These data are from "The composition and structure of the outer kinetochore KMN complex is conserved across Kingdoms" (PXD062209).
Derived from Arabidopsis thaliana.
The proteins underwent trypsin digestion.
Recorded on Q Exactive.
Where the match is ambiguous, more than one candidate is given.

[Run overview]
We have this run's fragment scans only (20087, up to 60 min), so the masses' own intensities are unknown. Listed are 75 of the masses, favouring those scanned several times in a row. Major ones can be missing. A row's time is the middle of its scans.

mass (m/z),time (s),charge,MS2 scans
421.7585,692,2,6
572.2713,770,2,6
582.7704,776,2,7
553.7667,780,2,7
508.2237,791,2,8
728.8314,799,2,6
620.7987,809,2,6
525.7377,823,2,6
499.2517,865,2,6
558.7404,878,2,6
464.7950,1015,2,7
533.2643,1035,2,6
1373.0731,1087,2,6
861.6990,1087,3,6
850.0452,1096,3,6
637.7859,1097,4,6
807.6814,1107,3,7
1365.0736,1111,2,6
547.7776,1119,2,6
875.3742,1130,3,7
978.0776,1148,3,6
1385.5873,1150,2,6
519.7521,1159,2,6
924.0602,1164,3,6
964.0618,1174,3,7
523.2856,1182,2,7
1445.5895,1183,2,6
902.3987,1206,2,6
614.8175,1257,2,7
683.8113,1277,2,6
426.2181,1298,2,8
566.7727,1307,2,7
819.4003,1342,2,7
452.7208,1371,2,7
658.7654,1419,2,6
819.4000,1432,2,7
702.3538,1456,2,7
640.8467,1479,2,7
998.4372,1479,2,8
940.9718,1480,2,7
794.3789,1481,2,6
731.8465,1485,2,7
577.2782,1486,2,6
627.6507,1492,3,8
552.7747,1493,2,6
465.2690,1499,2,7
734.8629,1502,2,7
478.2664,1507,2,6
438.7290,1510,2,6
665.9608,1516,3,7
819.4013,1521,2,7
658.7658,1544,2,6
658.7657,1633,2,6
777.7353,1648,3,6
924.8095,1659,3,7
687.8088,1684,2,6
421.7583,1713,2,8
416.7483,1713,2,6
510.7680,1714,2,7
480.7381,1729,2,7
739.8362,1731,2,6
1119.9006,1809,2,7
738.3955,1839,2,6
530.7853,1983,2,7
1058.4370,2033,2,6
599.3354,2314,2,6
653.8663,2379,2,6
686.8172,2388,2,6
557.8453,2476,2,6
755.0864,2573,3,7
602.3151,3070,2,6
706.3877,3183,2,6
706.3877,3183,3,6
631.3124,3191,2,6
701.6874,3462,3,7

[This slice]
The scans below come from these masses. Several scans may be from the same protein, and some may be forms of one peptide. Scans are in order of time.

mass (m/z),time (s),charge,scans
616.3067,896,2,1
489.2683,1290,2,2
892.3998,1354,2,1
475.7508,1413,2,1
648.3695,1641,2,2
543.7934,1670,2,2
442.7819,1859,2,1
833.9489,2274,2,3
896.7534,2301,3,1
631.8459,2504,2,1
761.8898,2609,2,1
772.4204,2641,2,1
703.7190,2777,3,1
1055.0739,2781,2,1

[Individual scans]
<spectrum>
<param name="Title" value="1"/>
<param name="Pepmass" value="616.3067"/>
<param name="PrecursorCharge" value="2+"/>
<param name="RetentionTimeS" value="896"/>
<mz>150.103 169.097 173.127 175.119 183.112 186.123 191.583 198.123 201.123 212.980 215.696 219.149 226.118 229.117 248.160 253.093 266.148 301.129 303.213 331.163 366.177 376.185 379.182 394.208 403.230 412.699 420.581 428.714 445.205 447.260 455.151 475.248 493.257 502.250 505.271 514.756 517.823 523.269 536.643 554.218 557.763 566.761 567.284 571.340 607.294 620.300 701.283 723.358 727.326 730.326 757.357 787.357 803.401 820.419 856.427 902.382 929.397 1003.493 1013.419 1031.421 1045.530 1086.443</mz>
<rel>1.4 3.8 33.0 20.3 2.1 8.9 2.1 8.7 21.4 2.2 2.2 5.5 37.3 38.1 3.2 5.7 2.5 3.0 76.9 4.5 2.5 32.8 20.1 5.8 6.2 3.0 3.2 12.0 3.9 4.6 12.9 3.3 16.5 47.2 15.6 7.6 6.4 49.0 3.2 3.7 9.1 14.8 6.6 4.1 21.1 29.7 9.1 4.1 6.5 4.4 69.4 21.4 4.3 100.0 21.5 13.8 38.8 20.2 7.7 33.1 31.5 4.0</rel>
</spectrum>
Likeliest peptide: VEFVHDSDKR
How sure: 0.99
Protein: DEAD-box ATP-dependent RNA helicase 52 (RH52, Q9M2F9)
Annotation: 175.119 = y1, 201.123 = a2, 229.117 = b2, 253.093 = internal-HD, 303.213 = y2, 376.185 = b3, 379.182 = y6²⁺, 428.714 = y7²⁺, 455.151 = internal-HDSD, 502.250 = y8²⁺, 505.271 = y4, 557.763 = y9-H2O²⁺, 607.294 = precursor-H2O²⁺, 620.300 = y5, 757.357 = y6, 856.427 = y7, 929.397 = b8, 1003.493 = y8
Looks chimeric with: TVEDGPDDVER/2 at m/z 616.28, with 403.230 = y3, 787.357 = y7, 902.382 = y8, 1031.421 = y9

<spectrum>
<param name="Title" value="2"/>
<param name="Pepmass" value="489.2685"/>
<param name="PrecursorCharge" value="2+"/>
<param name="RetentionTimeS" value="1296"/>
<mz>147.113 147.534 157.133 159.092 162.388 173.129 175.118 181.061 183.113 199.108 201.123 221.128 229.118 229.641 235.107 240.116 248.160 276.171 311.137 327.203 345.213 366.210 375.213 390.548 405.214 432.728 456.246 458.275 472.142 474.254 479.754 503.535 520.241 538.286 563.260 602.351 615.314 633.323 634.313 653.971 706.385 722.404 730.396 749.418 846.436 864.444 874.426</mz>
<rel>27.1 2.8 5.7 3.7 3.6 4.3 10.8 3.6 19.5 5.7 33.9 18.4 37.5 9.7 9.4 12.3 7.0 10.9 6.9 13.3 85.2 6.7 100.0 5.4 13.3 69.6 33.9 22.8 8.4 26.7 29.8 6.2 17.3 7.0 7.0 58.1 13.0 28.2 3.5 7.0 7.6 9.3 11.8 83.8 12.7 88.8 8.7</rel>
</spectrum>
Likeliest peptide: LDFKEPTK
How sure: 0.99
Protein: DEAD-box ATP-dependent RNA helicase 13 (RH13, Q93Y39)
Annotation: 147.113 = y1, 199.108 = internal-PT, 201.123 = a2, 229.118 = b2, 248.160 = y2, 276.171 = internal-FK, 327.203 = y3-H2O, 345.213 = y3, 366.210 = y6-H2O²⁺, 375.213 = y6²⁺, 405.214 = internal-FKE, 432.728 = y7²⁺, 456.246 = y4-H2O, 474.254 = y4, 520.241 = internal-DFKE, 602.351 = y5, 615.314 = b5-H2O, 633.323 = b5, 749.418 = y6, 846.436 = y7-H2O, 864.444 = y7

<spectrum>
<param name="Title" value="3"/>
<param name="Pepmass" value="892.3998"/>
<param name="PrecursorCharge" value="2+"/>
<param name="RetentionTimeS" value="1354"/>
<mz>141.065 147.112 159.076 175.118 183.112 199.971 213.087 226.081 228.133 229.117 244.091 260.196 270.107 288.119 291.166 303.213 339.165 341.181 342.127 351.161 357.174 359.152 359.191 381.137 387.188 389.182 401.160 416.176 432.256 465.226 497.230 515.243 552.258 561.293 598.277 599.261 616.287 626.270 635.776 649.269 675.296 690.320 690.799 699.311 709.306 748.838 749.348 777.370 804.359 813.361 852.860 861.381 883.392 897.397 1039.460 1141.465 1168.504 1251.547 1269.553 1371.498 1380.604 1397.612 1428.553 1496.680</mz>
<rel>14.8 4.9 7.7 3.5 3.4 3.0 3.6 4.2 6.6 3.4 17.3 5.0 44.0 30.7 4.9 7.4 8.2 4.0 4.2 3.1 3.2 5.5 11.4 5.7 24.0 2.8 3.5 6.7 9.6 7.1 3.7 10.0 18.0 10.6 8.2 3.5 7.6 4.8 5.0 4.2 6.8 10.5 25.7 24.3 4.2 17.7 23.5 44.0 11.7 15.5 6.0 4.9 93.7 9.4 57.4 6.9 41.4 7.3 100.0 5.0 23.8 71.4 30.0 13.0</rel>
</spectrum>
Likeliest peptide: GTEVQTEFDSEEERK
How sure: 0.99
Protein: Pre-mRNA-splicing factor ATP-dependent RNA helicase DEAH7 (CUV, F4K2E9)
Annotation: 141.065 = b2-H2O, 147.112 = y1, 159.076 = b2, 228.133 = internal-VQ, 229.117 = internal-EV, 270.107 = b3-H2O, 288.119 = b3, 303.213 = y2, 339.165 = internal-EVQ-H2O, 357.174 = internal-EVQ, 359.152 = internal-QTE, 359.191 = a4, 387.188 = b4, 432.256 = y3, 497.230 = b5-H2O, 515.243 = b5, 561.293 = y4, 598.277 = b6-H2O, 599.261 = b6-NH3, 616.287 = b6, 626.270 = y10-H2O²⁺, 690.799 = y11-NH3²⁺, 699.311 = y11²⁺, 748.838 = y12²⁺, 777.370 = y6, 804.359 = y13-H2O²⁺, 813.361 = y13²⁺, 883.392 = precursor-H2O²⁺, 1039.460 = y8, 1168.504 = y9, 1251.547 = y10-H2O, 1269.553 = y10, 1380.604 = y11-NH3, 1397.612 = y11, 1496.680 = y12

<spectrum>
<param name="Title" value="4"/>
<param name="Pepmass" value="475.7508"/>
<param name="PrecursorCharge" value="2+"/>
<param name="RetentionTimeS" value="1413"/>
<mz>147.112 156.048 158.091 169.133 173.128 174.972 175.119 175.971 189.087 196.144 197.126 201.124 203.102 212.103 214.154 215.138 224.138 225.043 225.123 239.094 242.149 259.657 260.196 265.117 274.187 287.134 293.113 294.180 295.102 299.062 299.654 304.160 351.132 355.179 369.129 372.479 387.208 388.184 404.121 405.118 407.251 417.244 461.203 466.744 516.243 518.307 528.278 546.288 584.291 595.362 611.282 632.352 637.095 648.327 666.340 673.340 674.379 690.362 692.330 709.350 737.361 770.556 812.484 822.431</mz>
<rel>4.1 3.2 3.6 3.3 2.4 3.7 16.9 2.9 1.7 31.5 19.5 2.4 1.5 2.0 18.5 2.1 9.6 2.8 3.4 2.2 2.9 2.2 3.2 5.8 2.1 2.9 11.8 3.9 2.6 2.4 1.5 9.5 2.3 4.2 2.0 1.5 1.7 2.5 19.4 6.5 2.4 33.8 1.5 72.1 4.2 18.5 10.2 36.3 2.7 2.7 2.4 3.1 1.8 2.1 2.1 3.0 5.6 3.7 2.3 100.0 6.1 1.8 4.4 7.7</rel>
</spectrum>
Likeliest peptide: QIYEIER
How sure: 0.99
Protein: DEAD-box ATP-dependent RNA helicase 13 (RH13, Q93Y39)
Annotation: 158.091 = y1-NH3, 175.119 = y1, 214.154 = a2, 224.138 = b2-H2O, 225.123 = b2-NH3, 242.149 = b2, 265.117 = internal-YE-CO, 287.134 = y2-NH3, 293.113 = internal-YE, 304.160 = y2, 355.179 = y5²⁺, 388.184 = b3-NH3, 417.244 = y3, 466.744 = precursor-H2O²⁺, 516.243 = b4-H2O, 528.278 = y4-H2O, 546.288 = y4, 692.330 = y5-NH3, 709.350 = y5, 822.431 = y6

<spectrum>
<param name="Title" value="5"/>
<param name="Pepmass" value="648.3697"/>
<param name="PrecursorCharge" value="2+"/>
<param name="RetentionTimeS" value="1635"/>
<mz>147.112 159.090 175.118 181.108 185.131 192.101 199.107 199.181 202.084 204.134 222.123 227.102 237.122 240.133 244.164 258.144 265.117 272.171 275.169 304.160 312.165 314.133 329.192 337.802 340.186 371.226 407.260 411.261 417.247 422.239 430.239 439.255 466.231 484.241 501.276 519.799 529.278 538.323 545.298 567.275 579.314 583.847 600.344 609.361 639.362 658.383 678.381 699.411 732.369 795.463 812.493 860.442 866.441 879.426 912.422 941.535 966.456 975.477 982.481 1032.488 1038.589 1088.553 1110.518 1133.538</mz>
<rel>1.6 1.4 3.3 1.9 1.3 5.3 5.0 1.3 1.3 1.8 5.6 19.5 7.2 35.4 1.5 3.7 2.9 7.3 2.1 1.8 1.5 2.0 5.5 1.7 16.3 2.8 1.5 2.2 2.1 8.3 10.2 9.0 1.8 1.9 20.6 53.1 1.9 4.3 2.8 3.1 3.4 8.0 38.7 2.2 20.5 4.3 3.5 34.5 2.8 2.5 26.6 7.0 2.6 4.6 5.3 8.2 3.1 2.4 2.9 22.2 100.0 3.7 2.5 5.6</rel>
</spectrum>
Likeliest peptide: EKPEIVVATPGR
How sure: 0.99
Protein: DEAD-box ATP-dependent RNA helicase 13 (RH13, Q93Y39)
Annotation: 175.118 = y1, 199.107 = internal-TP, 227.102 = internal-PE, 240.133 = b2-H2O, 258.144 = b2, 312.165 = y3-NH3, 329.192 = y3, 340.186 = b6-NH3²⁺, 371.226 = internal-VVAT, 430.239 = y4, 439.255 = internal-PEIV, 466.231 = b4-H2O, 484.241 = b4, 501.276 = y5, 519.799 = y10²⁺, 538.323 = internal-PEIVV, 579.314 = b5-H2O, 583.847 = y11²⁺, 600.344 = y6, 609.361 = internal-PEIVVA, 639.362 = precursor-H2O²⁺, 678.381 = b6-H2O, 699.411 = y7, 795.463 = b7, 812.493 = y8, 941.535 = y9, 1038.589 = y10
Looks chimeric with: YTGDSDLQLER/2 at m/z 648.81, with 265.117 = b2, 304.160 = y2, 417.247 = y3, 545.298 = y4, 658.383 = y5, 860.442 = y7, 975.477 = y8, 1032.488 = y9, 1133.538 = y10

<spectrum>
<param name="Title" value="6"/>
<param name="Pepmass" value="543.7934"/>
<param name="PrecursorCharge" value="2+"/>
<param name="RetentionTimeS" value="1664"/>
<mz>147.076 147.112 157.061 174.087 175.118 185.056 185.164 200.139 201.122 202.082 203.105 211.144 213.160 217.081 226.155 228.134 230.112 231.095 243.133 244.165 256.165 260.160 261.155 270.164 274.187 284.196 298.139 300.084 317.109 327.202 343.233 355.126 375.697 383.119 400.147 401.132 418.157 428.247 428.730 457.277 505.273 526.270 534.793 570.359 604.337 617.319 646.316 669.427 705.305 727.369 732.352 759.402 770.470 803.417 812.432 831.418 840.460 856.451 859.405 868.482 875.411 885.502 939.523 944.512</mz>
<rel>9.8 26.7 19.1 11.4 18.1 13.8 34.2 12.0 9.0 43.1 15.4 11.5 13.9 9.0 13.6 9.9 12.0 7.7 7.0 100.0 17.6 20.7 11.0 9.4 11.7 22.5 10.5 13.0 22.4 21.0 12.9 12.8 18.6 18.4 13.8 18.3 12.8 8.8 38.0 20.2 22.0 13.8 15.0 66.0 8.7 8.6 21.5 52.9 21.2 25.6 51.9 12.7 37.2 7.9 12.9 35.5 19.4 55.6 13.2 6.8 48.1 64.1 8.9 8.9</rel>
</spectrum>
Likeliest peptide: SNDTVLNVPK
How sure: 0.99
Protein: DEAD-box ATP-dependent RNA helicase 13 (RH13, Q93Y39)
Annotation: 147.112 = y1, 174.087 = a2, 185.056 = b2-NH3, 185.164 = internal-VL-CO, 200.139 = internal-LN-CO, 201.122 = internal-TV, 202.082 = b2, 213.160 = internal-VL, 217.081 = internal-DT, 226.155 = y2-H2O, 228.134 = internal-LN, 244.165 = y2, 300.084 = b3-NH3, 317.109 = b3, 327.202 = internal-VLN, 343.233 = y3, 400.147 = b4-H2O, 401.132 = b4-NH3, 418.157 = b4, 428.247 = internal-TVLN, 457.277 = y4, 534.793 = precursor-H2O²⁺, 570.359 = y5, 669.427 = y6, 770.470 = y7, 868.482 = y8-NH3, 885.502 = y8

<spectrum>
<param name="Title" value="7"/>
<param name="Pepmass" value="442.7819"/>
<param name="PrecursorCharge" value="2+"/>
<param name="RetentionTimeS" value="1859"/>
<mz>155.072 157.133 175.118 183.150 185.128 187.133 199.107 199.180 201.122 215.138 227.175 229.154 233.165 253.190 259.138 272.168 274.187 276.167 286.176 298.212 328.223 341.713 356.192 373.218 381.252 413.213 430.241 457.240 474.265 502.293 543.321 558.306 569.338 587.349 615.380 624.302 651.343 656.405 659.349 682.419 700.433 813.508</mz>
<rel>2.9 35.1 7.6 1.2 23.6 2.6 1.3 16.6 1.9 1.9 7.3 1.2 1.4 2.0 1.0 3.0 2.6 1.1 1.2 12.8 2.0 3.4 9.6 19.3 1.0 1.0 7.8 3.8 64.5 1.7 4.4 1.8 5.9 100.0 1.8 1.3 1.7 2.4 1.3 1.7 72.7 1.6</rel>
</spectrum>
Likeliest peptide: ALIITPTR
How sure: 0.99
Protein: DEAD-box ATP-dependent RNA helicase 13 (RH13, Q93Y39)
Annotation: 157.133 = a2, 175.118 = y1, 185.128 = b2, 199.107 = internal-TP, 199.180 = internal-LI-CO, 215.138 = internal-IT, 227.175 = internal-LI, 259.138 = y2-NH3, 276.167 = y2, 298.212 = b3, 328.223 = internal-IIT, 341.713 = y6-H2O²⁺, 356.192 = y3-NH3, 373.218 = y3, 457.240 = y4-NH3, 474.265 = y4, 569.338 = y5-H2O, 587.349 = y5, 682.419 = y6-H2O, 700.433 = y6

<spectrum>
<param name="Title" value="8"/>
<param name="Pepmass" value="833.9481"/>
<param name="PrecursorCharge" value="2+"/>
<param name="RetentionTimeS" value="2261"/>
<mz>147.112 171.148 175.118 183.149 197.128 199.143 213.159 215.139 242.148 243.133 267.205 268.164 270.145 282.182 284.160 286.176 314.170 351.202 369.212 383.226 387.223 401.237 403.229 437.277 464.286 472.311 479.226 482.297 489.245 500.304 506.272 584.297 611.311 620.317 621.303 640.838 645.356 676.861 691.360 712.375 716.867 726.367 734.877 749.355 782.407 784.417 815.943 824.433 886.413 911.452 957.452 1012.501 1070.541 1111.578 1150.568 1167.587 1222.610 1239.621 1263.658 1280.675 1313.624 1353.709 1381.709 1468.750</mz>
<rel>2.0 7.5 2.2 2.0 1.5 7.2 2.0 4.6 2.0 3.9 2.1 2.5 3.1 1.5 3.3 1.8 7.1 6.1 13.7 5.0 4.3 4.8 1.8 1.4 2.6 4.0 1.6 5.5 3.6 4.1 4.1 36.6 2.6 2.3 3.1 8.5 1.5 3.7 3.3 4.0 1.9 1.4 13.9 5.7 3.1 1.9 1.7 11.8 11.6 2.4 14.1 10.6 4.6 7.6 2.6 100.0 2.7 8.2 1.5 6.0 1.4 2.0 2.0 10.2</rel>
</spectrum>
Likeliest peptide: ELALQVTEHLENAAK picked at isotope +1
How sure: 0.99
Protein: DEAD-box ATP-dependent RNA helicase 13 (RH13, Q93Y39)
Annotation: 147.112 = y1, 215.139 = a2, 243.133 = b2, 286.176 = a3, 314.170 = b3, 403.229 = y4, 611.311 = y11-H2O²⁺, 620.317 = y11²⁺, 645.356 = y6, 676.861 = y12²⁺, 712.375 = y13²⁺, 782.407 = y7, 824.433 = precursor-H2O²⁺, 911.452 = y8, 1012.501 = y9, 1111.578 = y10, 1222.610 = y11-NH3, 1239.621 = y11, 1263.658 = b11

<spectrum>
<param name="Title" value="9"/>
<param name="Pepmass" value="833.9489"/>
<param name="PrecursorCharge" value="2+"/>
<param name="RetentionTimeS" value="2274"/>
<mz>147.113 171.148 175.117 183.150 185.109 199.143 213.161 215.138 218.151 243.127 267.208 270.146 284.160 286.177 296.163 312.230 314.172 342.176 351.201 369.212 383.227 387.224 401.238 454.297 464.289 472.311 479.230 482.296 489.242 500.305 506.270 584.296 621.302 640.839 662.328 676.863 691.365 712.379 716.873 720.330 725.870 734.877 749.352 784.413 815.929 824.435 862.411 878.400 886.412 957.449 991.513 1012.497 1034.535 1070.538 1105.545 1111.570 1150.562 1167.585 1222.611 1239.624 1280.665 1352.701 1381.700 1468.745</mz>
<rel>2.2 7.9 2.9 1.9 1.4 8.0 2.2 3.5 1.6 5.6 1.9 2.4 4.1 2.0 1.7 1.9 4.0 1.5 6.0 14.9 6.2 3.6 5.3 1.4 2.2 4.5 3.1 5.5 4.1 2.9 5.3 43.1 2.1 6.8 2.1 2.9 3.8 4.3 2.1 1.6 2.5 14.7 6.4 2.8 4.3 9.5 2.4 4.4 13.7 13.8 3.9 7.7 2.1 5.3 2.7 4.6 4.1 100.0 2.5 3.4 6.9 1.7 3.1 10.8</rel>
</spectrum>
Likeliest peptide: ELALQVTEHLENAAK picked at isotope +1
How sure: 0.70
Protein: DEAD-box ATP-dependent RNA helicase 13 (RH13, Q93Y39), if the peptide is right
Annotation: 147.113 = y1, 215.138 = a2, 218.151 = y2, 286.177 = a3, 296.163 = b3-H2O, 314.172 = b3, 676.863 = y12²⁺, 712.379 = y13²⁺, 824.435 = precursor-H2O²⁺, 1012.497 = y9, 1111.570 = y10, 1222.611 = y11-NH3, 1239.624 = y11, 1352.701 = y12

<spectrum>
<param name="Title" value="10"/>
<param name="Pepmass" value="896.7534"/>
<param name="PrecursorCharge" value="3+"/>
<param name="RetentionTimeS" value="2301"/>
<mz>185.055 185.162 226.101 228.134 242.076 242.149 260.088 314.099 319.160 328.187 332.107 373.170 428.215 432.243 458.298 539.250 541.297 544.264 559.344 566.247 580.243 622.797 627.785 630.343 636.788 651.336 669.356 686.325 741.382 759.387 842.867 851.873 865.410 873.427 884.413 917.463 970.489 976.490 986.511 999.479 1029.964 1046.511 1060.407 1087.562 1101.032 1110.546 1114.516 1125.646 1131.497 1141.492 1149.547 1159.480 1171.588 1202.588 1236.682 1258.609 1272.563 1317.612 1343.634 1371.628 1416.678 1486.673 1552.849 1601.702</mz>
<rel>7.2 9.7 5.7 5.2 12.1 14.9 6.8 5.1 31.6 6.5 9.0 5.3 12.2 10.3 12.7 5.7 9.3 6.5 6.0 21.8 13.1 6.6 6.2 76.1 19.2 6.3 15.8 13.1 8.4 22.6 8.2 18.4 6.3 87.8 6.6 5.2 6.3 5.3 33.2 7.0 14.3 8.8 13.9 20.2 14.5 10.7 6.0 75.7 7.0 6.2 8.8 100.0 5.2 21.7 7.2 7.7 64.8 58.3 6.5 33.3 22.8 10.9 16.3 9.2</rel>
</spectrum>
Likeliest peptide: DSGLDEDRDGVLVDDTLNEPTIGDK
How sure: 0.99
Protein: WD repeat protein (PCP1, Q8L403)
Annotation: 185.055 = b2-H2O, 228.134 = internal-LN, 242.076 = b3-H2O, 260.088 = b3, 314.099 = internal-DDT-H2O, 319.160 = y3, 328.187 = internal-LVD, 332.107 = internal-DDT, 373.170 = b4, 428.215 = y8-H2O²⁺, 432.243 = y4, 580.243 = b11²⁺, 627.785 = b12-H2O²⁺, 630.343 = y6, 636.788 = b12²⁺, 686.325 = b13²⁺, 741.382 = y7-H2O, 759.387 = y7, 842.867 = b16-H2O²⁺, 851.873 = b16²⁺, 873.427 = y8, 970.489 = y18-NH3²⁺, 986.511 = y9, 1029.964 = b19²⁺, 1060.407 = b10, 1087.562 = y10, 1101.032 = y20²⁺, 1149.547 = y21-H2O²⁺, 1159.480 = b11, 1202.588 = y11, 1272.563 = b12, 1317.612 = y12, 1343.634 = a13, 1371.628 = b13, 1416.678 = y13, 1486.673 = b14, 1601.702 = b15
Looks chimeric with: LQGEIQPQLEVTPITK/2 at m/z 897.50, with 242.149 = b2, 458.298 = y4, 541.297 = b5, 559.344 = y5, 669.356 = b6, 1125.646 = y10, 1552.849 = y14

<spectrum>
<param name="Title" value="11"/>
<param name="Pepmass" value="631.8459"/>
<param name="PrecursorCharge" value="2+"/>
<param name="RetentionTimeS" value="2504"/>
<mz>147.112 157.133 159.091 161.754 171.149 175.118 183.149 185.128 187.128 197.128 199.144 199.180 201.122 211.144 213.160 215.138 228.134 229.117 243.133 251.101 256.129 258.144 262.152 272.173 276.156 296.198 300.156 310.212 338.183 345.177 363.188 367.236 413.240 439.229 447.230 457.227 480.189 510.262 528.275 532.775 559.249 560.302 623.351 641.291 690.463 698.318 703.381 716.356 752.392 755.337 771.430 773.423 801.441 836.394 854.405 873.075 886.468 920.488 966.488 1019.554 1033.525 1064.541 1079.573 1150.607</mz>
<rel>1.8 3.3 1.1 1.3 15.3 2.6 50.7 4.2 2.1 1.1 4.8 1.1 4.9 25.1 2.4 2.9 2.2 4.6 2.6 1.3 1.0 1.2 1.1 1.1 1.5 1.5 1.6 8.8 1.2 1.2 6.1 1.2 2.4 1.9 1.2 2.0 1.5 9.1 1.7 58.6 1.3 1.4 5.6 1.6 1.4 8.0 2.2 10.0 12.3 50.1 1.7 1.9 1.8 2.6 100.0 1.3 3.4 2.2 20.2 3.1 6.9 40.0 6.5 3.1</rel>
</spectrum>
Likeliest peptide: VVPIVGGMFSEK
How sure: 0.99
Protein: DEAD-box ATP-dependent RNA helicase 13 (RH13, Q93Y39)
Annotation: 147.112 = y1, 171.149 = a2, 183.149 = internal-PI-CO, 197.128 = internal-VP, 199.144 = b2, 211.144 = internal-PI, 213.160 = internal-IV, 258.144 = y2-H2O, 276.156 = y2, 296.198 = b3, 310.212 = internal-VPI, 345.177 = y3-H2O, 363.188 = y3, 367.236 = internal-PIVG, 510.262 = y4, 532.775 = y10²⁺, 641.291 = y5, 698.318 = y6, 755.337 = y7, 836.394 = y8-H2O, 854.405 = y8, 1064.541 = y10

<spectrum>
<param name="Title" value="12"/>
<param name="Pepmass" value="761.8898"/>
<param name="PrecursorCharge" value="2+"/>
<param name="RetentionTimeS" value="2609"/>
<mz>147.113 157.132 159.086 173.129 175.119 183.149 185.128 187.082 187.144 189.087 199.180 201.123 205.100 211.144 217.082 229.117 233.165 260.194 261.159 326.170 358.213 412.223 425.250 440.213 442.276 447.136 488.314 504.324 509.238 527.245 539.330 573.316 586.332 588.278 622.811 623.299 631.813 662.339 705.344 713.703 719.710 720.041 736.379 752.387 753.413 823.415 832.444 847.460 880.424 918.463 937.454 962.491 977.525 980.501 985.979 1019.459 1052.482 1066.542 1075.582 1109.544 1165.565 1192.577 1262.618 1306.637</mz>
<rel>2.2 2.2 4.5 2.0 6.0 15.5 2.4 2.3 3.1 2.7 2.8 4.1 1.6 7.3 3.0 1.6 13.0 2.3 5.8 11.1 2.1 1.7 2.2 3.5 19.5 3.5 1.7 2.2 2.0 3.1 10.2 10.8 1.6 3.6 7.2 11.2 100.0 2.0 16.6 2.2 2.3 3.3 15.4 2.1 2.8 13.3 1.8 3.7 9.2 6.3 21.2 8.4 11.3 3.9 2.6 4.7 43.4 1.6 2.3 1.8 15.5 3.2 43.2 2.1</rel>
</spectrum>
Likeliest peptide: IFPLDNSYMPAVR
How sure: 0.99
Protein: DEAD-box ATP-dependent RNA helicase 13 (RH13, Q93Y39)
Annotation: 175.119 = y1, 183.149 = internal-PL-CO, 201.123 = internal-LD-CO, 211.144 = internal-PL, 229.117 = internal-LD, 233.165 = a2, 261.159 = b2, 326.170 = internal-PLD, 358.213 = b3, 425.250 = y4-NH3, 440.213 = internal-PLDN, 442.276 = y4, 527.245 = internal-PLDNS, 573.316 = y5, 622.811 = y11-H2O²⁺, 623.299 = y11-NH3²⁺, 631.813 = y11²⁺, 705.344 = y12²⁺, 736.379 = y6, 823.415 = y7, 937.454 = y8, 1052.482 = y9, 1165.565 = y10, 1262.618 = y11

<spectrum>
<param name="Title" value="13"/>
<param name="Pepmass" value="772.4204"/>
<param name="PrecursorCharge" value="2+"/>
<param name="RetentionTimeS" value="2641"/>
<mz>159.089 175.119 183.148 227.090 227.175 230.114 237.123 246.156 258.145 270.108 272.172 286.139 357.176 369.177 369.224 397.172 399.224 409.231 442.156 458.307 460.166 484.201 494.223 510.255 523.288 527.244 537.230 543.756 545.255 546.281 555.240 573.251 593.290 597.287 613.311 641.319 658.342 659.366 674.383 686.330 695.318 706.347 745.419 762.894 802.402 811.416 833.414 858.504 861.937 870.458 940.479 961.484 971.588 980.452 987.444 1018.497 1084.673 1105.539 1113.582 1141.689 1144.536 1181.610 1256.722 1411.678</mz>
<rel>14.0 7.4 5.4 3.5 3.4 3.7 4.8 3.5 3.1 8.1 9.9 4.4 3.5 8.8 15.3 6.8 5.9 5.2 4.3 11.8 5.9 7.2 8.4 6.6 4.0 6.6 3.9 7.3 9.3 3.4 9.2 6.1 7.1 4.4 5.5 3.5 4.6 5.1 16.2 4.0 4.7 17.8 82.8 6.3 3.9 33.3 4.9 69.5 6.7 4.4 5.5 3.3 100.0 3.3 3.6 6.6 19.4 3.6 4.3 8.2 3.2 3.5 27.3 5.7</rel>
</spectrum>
Likeliest peptide: ASEN[Deamidated]GILIATDLVAR
How sure: 0.99
Protein: DEAD-box ATP-dependent RNA helicase 13 (RH13, Q93Y39)
Annotation: 175.119 = y1, 227.175 = internal-IL, 246.156 = y2, 270.108 = b3-H2O, 286.139 = internal-N[Deamidated]GI, 399.224 = internal-N[Deamidated]GIL, 442.156 = b5-H2O, 458.307 = y4, 460.166 = b5, 545.255 = a6, 555.240 = b6-H2O, 573.251 = b6, 658.342 = a7, 674.383 = y6, 686.330 = b7, 745.419 = y7, 858.504 = y8, 870.458 = b9, 971.588 = y9, 1084.673 = y10, 1141.689 = y11, 1181.610 = b12-H2O, 1256.722 = y12

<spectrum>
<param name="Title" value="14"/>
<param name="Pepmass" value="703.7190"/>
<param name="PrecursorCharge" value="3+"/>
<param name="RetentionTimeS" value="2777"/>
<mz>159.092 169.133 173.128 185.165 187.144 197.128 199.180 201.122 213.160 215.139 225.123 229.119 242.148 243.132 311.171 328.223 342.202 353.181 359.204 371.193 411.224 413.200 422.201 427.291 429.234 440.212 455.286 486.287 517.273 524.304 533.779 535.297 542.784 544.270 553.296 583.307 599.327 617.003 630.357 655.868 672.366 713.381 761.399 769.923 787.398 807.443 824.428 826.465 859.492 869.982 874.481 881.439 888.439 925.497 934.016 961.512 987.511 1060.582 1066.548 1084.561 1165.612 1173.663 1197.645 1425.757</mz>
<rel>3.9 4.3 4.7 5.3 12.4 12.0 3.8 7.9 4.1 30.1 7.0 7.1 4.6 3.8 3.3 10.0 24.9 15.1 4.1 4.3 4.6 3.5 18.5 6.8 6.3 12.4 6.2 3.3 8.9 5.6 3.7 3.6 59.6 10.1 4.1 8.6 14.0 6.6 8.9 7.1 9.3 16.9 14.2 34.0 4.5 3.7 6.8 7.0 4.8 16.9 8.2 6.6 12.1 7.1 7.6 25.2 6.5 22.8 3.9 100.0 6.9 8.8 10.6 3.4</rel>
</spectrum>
Likeliest peptide: ELQSILDLLPVTDKPNEGK
How sure: 0.99
Protein: DEAD-box ATP-dependent RNA helicase 13 (RH13, Q93Y39)
Annotation: 169.133 = internal-PV-CO, 173.128 = internal-SI-CO, 197.128 = internal-PV, 201.122 = internal-SI, 215.139 = a2, 225.123 = b2-H2O, 229.119 = internal-LD, 242.148 = internal-LQ, 243.132 = b2, 342.202 = internal-ILD, 353.181 = b3-H2O, 371.193 = b3, 413.200 = internal-PVTD, 429.234 = internal-SILD, 440.212 = b4-H2O, 455.286 = internal-ILDL, 533.779 = y10-H2O²⁺, 542.784 = y10²⁺, 544.270 = y5, 553.296 = b5-H2O, 599.327 = y11²⁺, 655.868 = y12²⁺, 672.366 = y6, 713.381 = y13²⁺, 769.923 = y14²⁺, 787.398 = y7, 826.465 = y15²⁺, 869.982 = y16²⁺, 888.439 = y8, 925.497 = y17-NH3²⁺, 934.016 = y17²⁺, 987.511 = y9, 1066.548 = y10-H2O, 1084.561 = y10, 1197.645 = y11, 1425.757 = y13

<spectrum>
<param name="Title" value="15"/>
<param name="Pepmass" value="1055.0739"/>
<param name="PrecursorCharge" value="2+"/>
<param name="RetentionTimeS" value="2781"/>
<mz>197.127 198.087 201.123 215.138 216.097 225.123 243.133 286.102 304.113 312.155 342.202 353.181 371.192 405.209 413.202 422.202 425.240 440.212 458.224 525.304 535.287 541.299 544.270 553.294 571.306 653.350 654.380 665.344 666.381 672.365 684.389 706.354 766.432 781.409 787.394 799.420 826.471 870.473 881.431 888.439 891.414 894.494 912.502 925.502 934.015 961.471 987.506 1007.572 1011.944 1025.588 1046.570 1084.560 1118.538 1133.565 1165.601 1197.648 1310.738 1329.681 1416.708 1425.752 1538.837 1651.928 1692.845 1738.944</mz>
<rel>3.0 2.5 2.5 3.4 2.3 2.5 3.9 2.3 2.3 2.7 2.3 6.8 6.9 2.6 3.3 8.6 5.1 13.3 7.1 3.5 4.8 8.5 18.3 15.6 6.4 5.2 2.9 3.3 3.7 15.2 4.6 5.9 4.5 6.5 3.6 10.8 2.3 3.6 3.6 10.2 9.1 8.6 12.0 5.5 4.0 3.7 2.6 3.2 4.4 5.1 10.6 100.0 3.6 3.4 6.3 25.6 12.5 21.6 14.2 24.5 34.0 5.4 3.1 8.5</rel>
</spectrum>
The same neutral mass as scan 14, in a different charge state and at about the same time. Recurring here: scan 14's y7, y8, y9, y10, y11, y13, y15²⁺ and y17²⁺.
Likeliest peptide: ELQSILDLLPVTDKPNEGK
How sure: 0.99
Protein: DEAD-box ATP-dependent RNA helicase 13 (RH13, Q93Y39)
Annotation: 197.127 = internal-PV, 198.087 = internal-QS-H2O, 201.123 = internal-SI, 215.138 = a2, 216.097 = internal-QS, 225.123 = b2-H2O, 243.133 = b2, 342.202 = internal-ILD, 353.181 = b3-H2O, 371.192 = b3, 413.202 = internal-PVTD, 440.212 = b4-H2O, 458.224 = b4, 541.299 = internal-PVTDK, 544.270 = y5, 553.294 = b5-H2O, 571.306 = b5, 666.381 = b6-H2O, 672.365 = y6, 684.389 = b6, 781.409 = b7-H2O, 787.394 = y7, 799.420 = b7, 826.471 = y15²⁺, 888.439 = y8, 894.494 = b8-H2O, 912.502 = b8, 925.502 = y17-NH3²⁺, 934.015 = y17²⁺, 987.506 = y9, 1007.572 = b9-H2O, 1025.588 = b9, 1046.570 = precursor-NH3²⁺, 1084.560 = y10, 1197.648 = y11, 1310.738 = y12, 1425.752 = y13, 1538.837 = y14, 1651.928 = y15, 1738.944 = y16

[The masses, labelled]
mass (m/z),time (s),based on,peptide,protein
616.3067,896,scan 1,VEFVHDSDKR,RH52
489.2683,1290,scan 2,LDFKEPTK,RH13
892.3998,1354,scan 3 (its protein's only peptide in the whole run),GTEVQTEFDSEEERK,CUV (rests on one peptide)
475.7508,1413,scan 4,QIYEIER,RH13
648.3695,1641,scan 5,EKPEIVVATPGR,RH13
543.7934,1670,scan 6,SNDTVLNVPK,RH13
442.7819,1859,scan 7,ALIITPTR,RH13
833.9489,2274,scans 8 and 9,ELALQVTEHLENAAK picked at isotope +1,RH13
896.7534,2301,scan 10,DSGLDEDRDGVLVDDTLNEPTIGDK,PCP1
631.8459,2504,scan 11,VVPIVGGMFSEK,RH13
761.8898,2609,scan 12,IFPLDNSYMPAVR,RH13
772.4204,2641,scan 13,ASEN[Deamidated]GILIATDLVAR,RH13
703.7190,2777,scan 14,ELQSILDLLPVTDKPNEGK,RH13
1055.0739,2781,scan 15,ELQSILDLLPVTDKPNEGK,RH13

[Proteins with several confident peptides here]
- Scans 2, 4, 5, 6, 7, 8, 11, 12, 13, 14 and 15: 10 peptides of DEAD-box ATP-dependent RNA helicase 13 (RH13, Q93Y39). These scans cover residues 208-215, 282-304, 310-321, 328-339, 376-394, 400-409, 550-564, 628-640 and 648-654 of its 826 residues. Scan 9 may belong here too.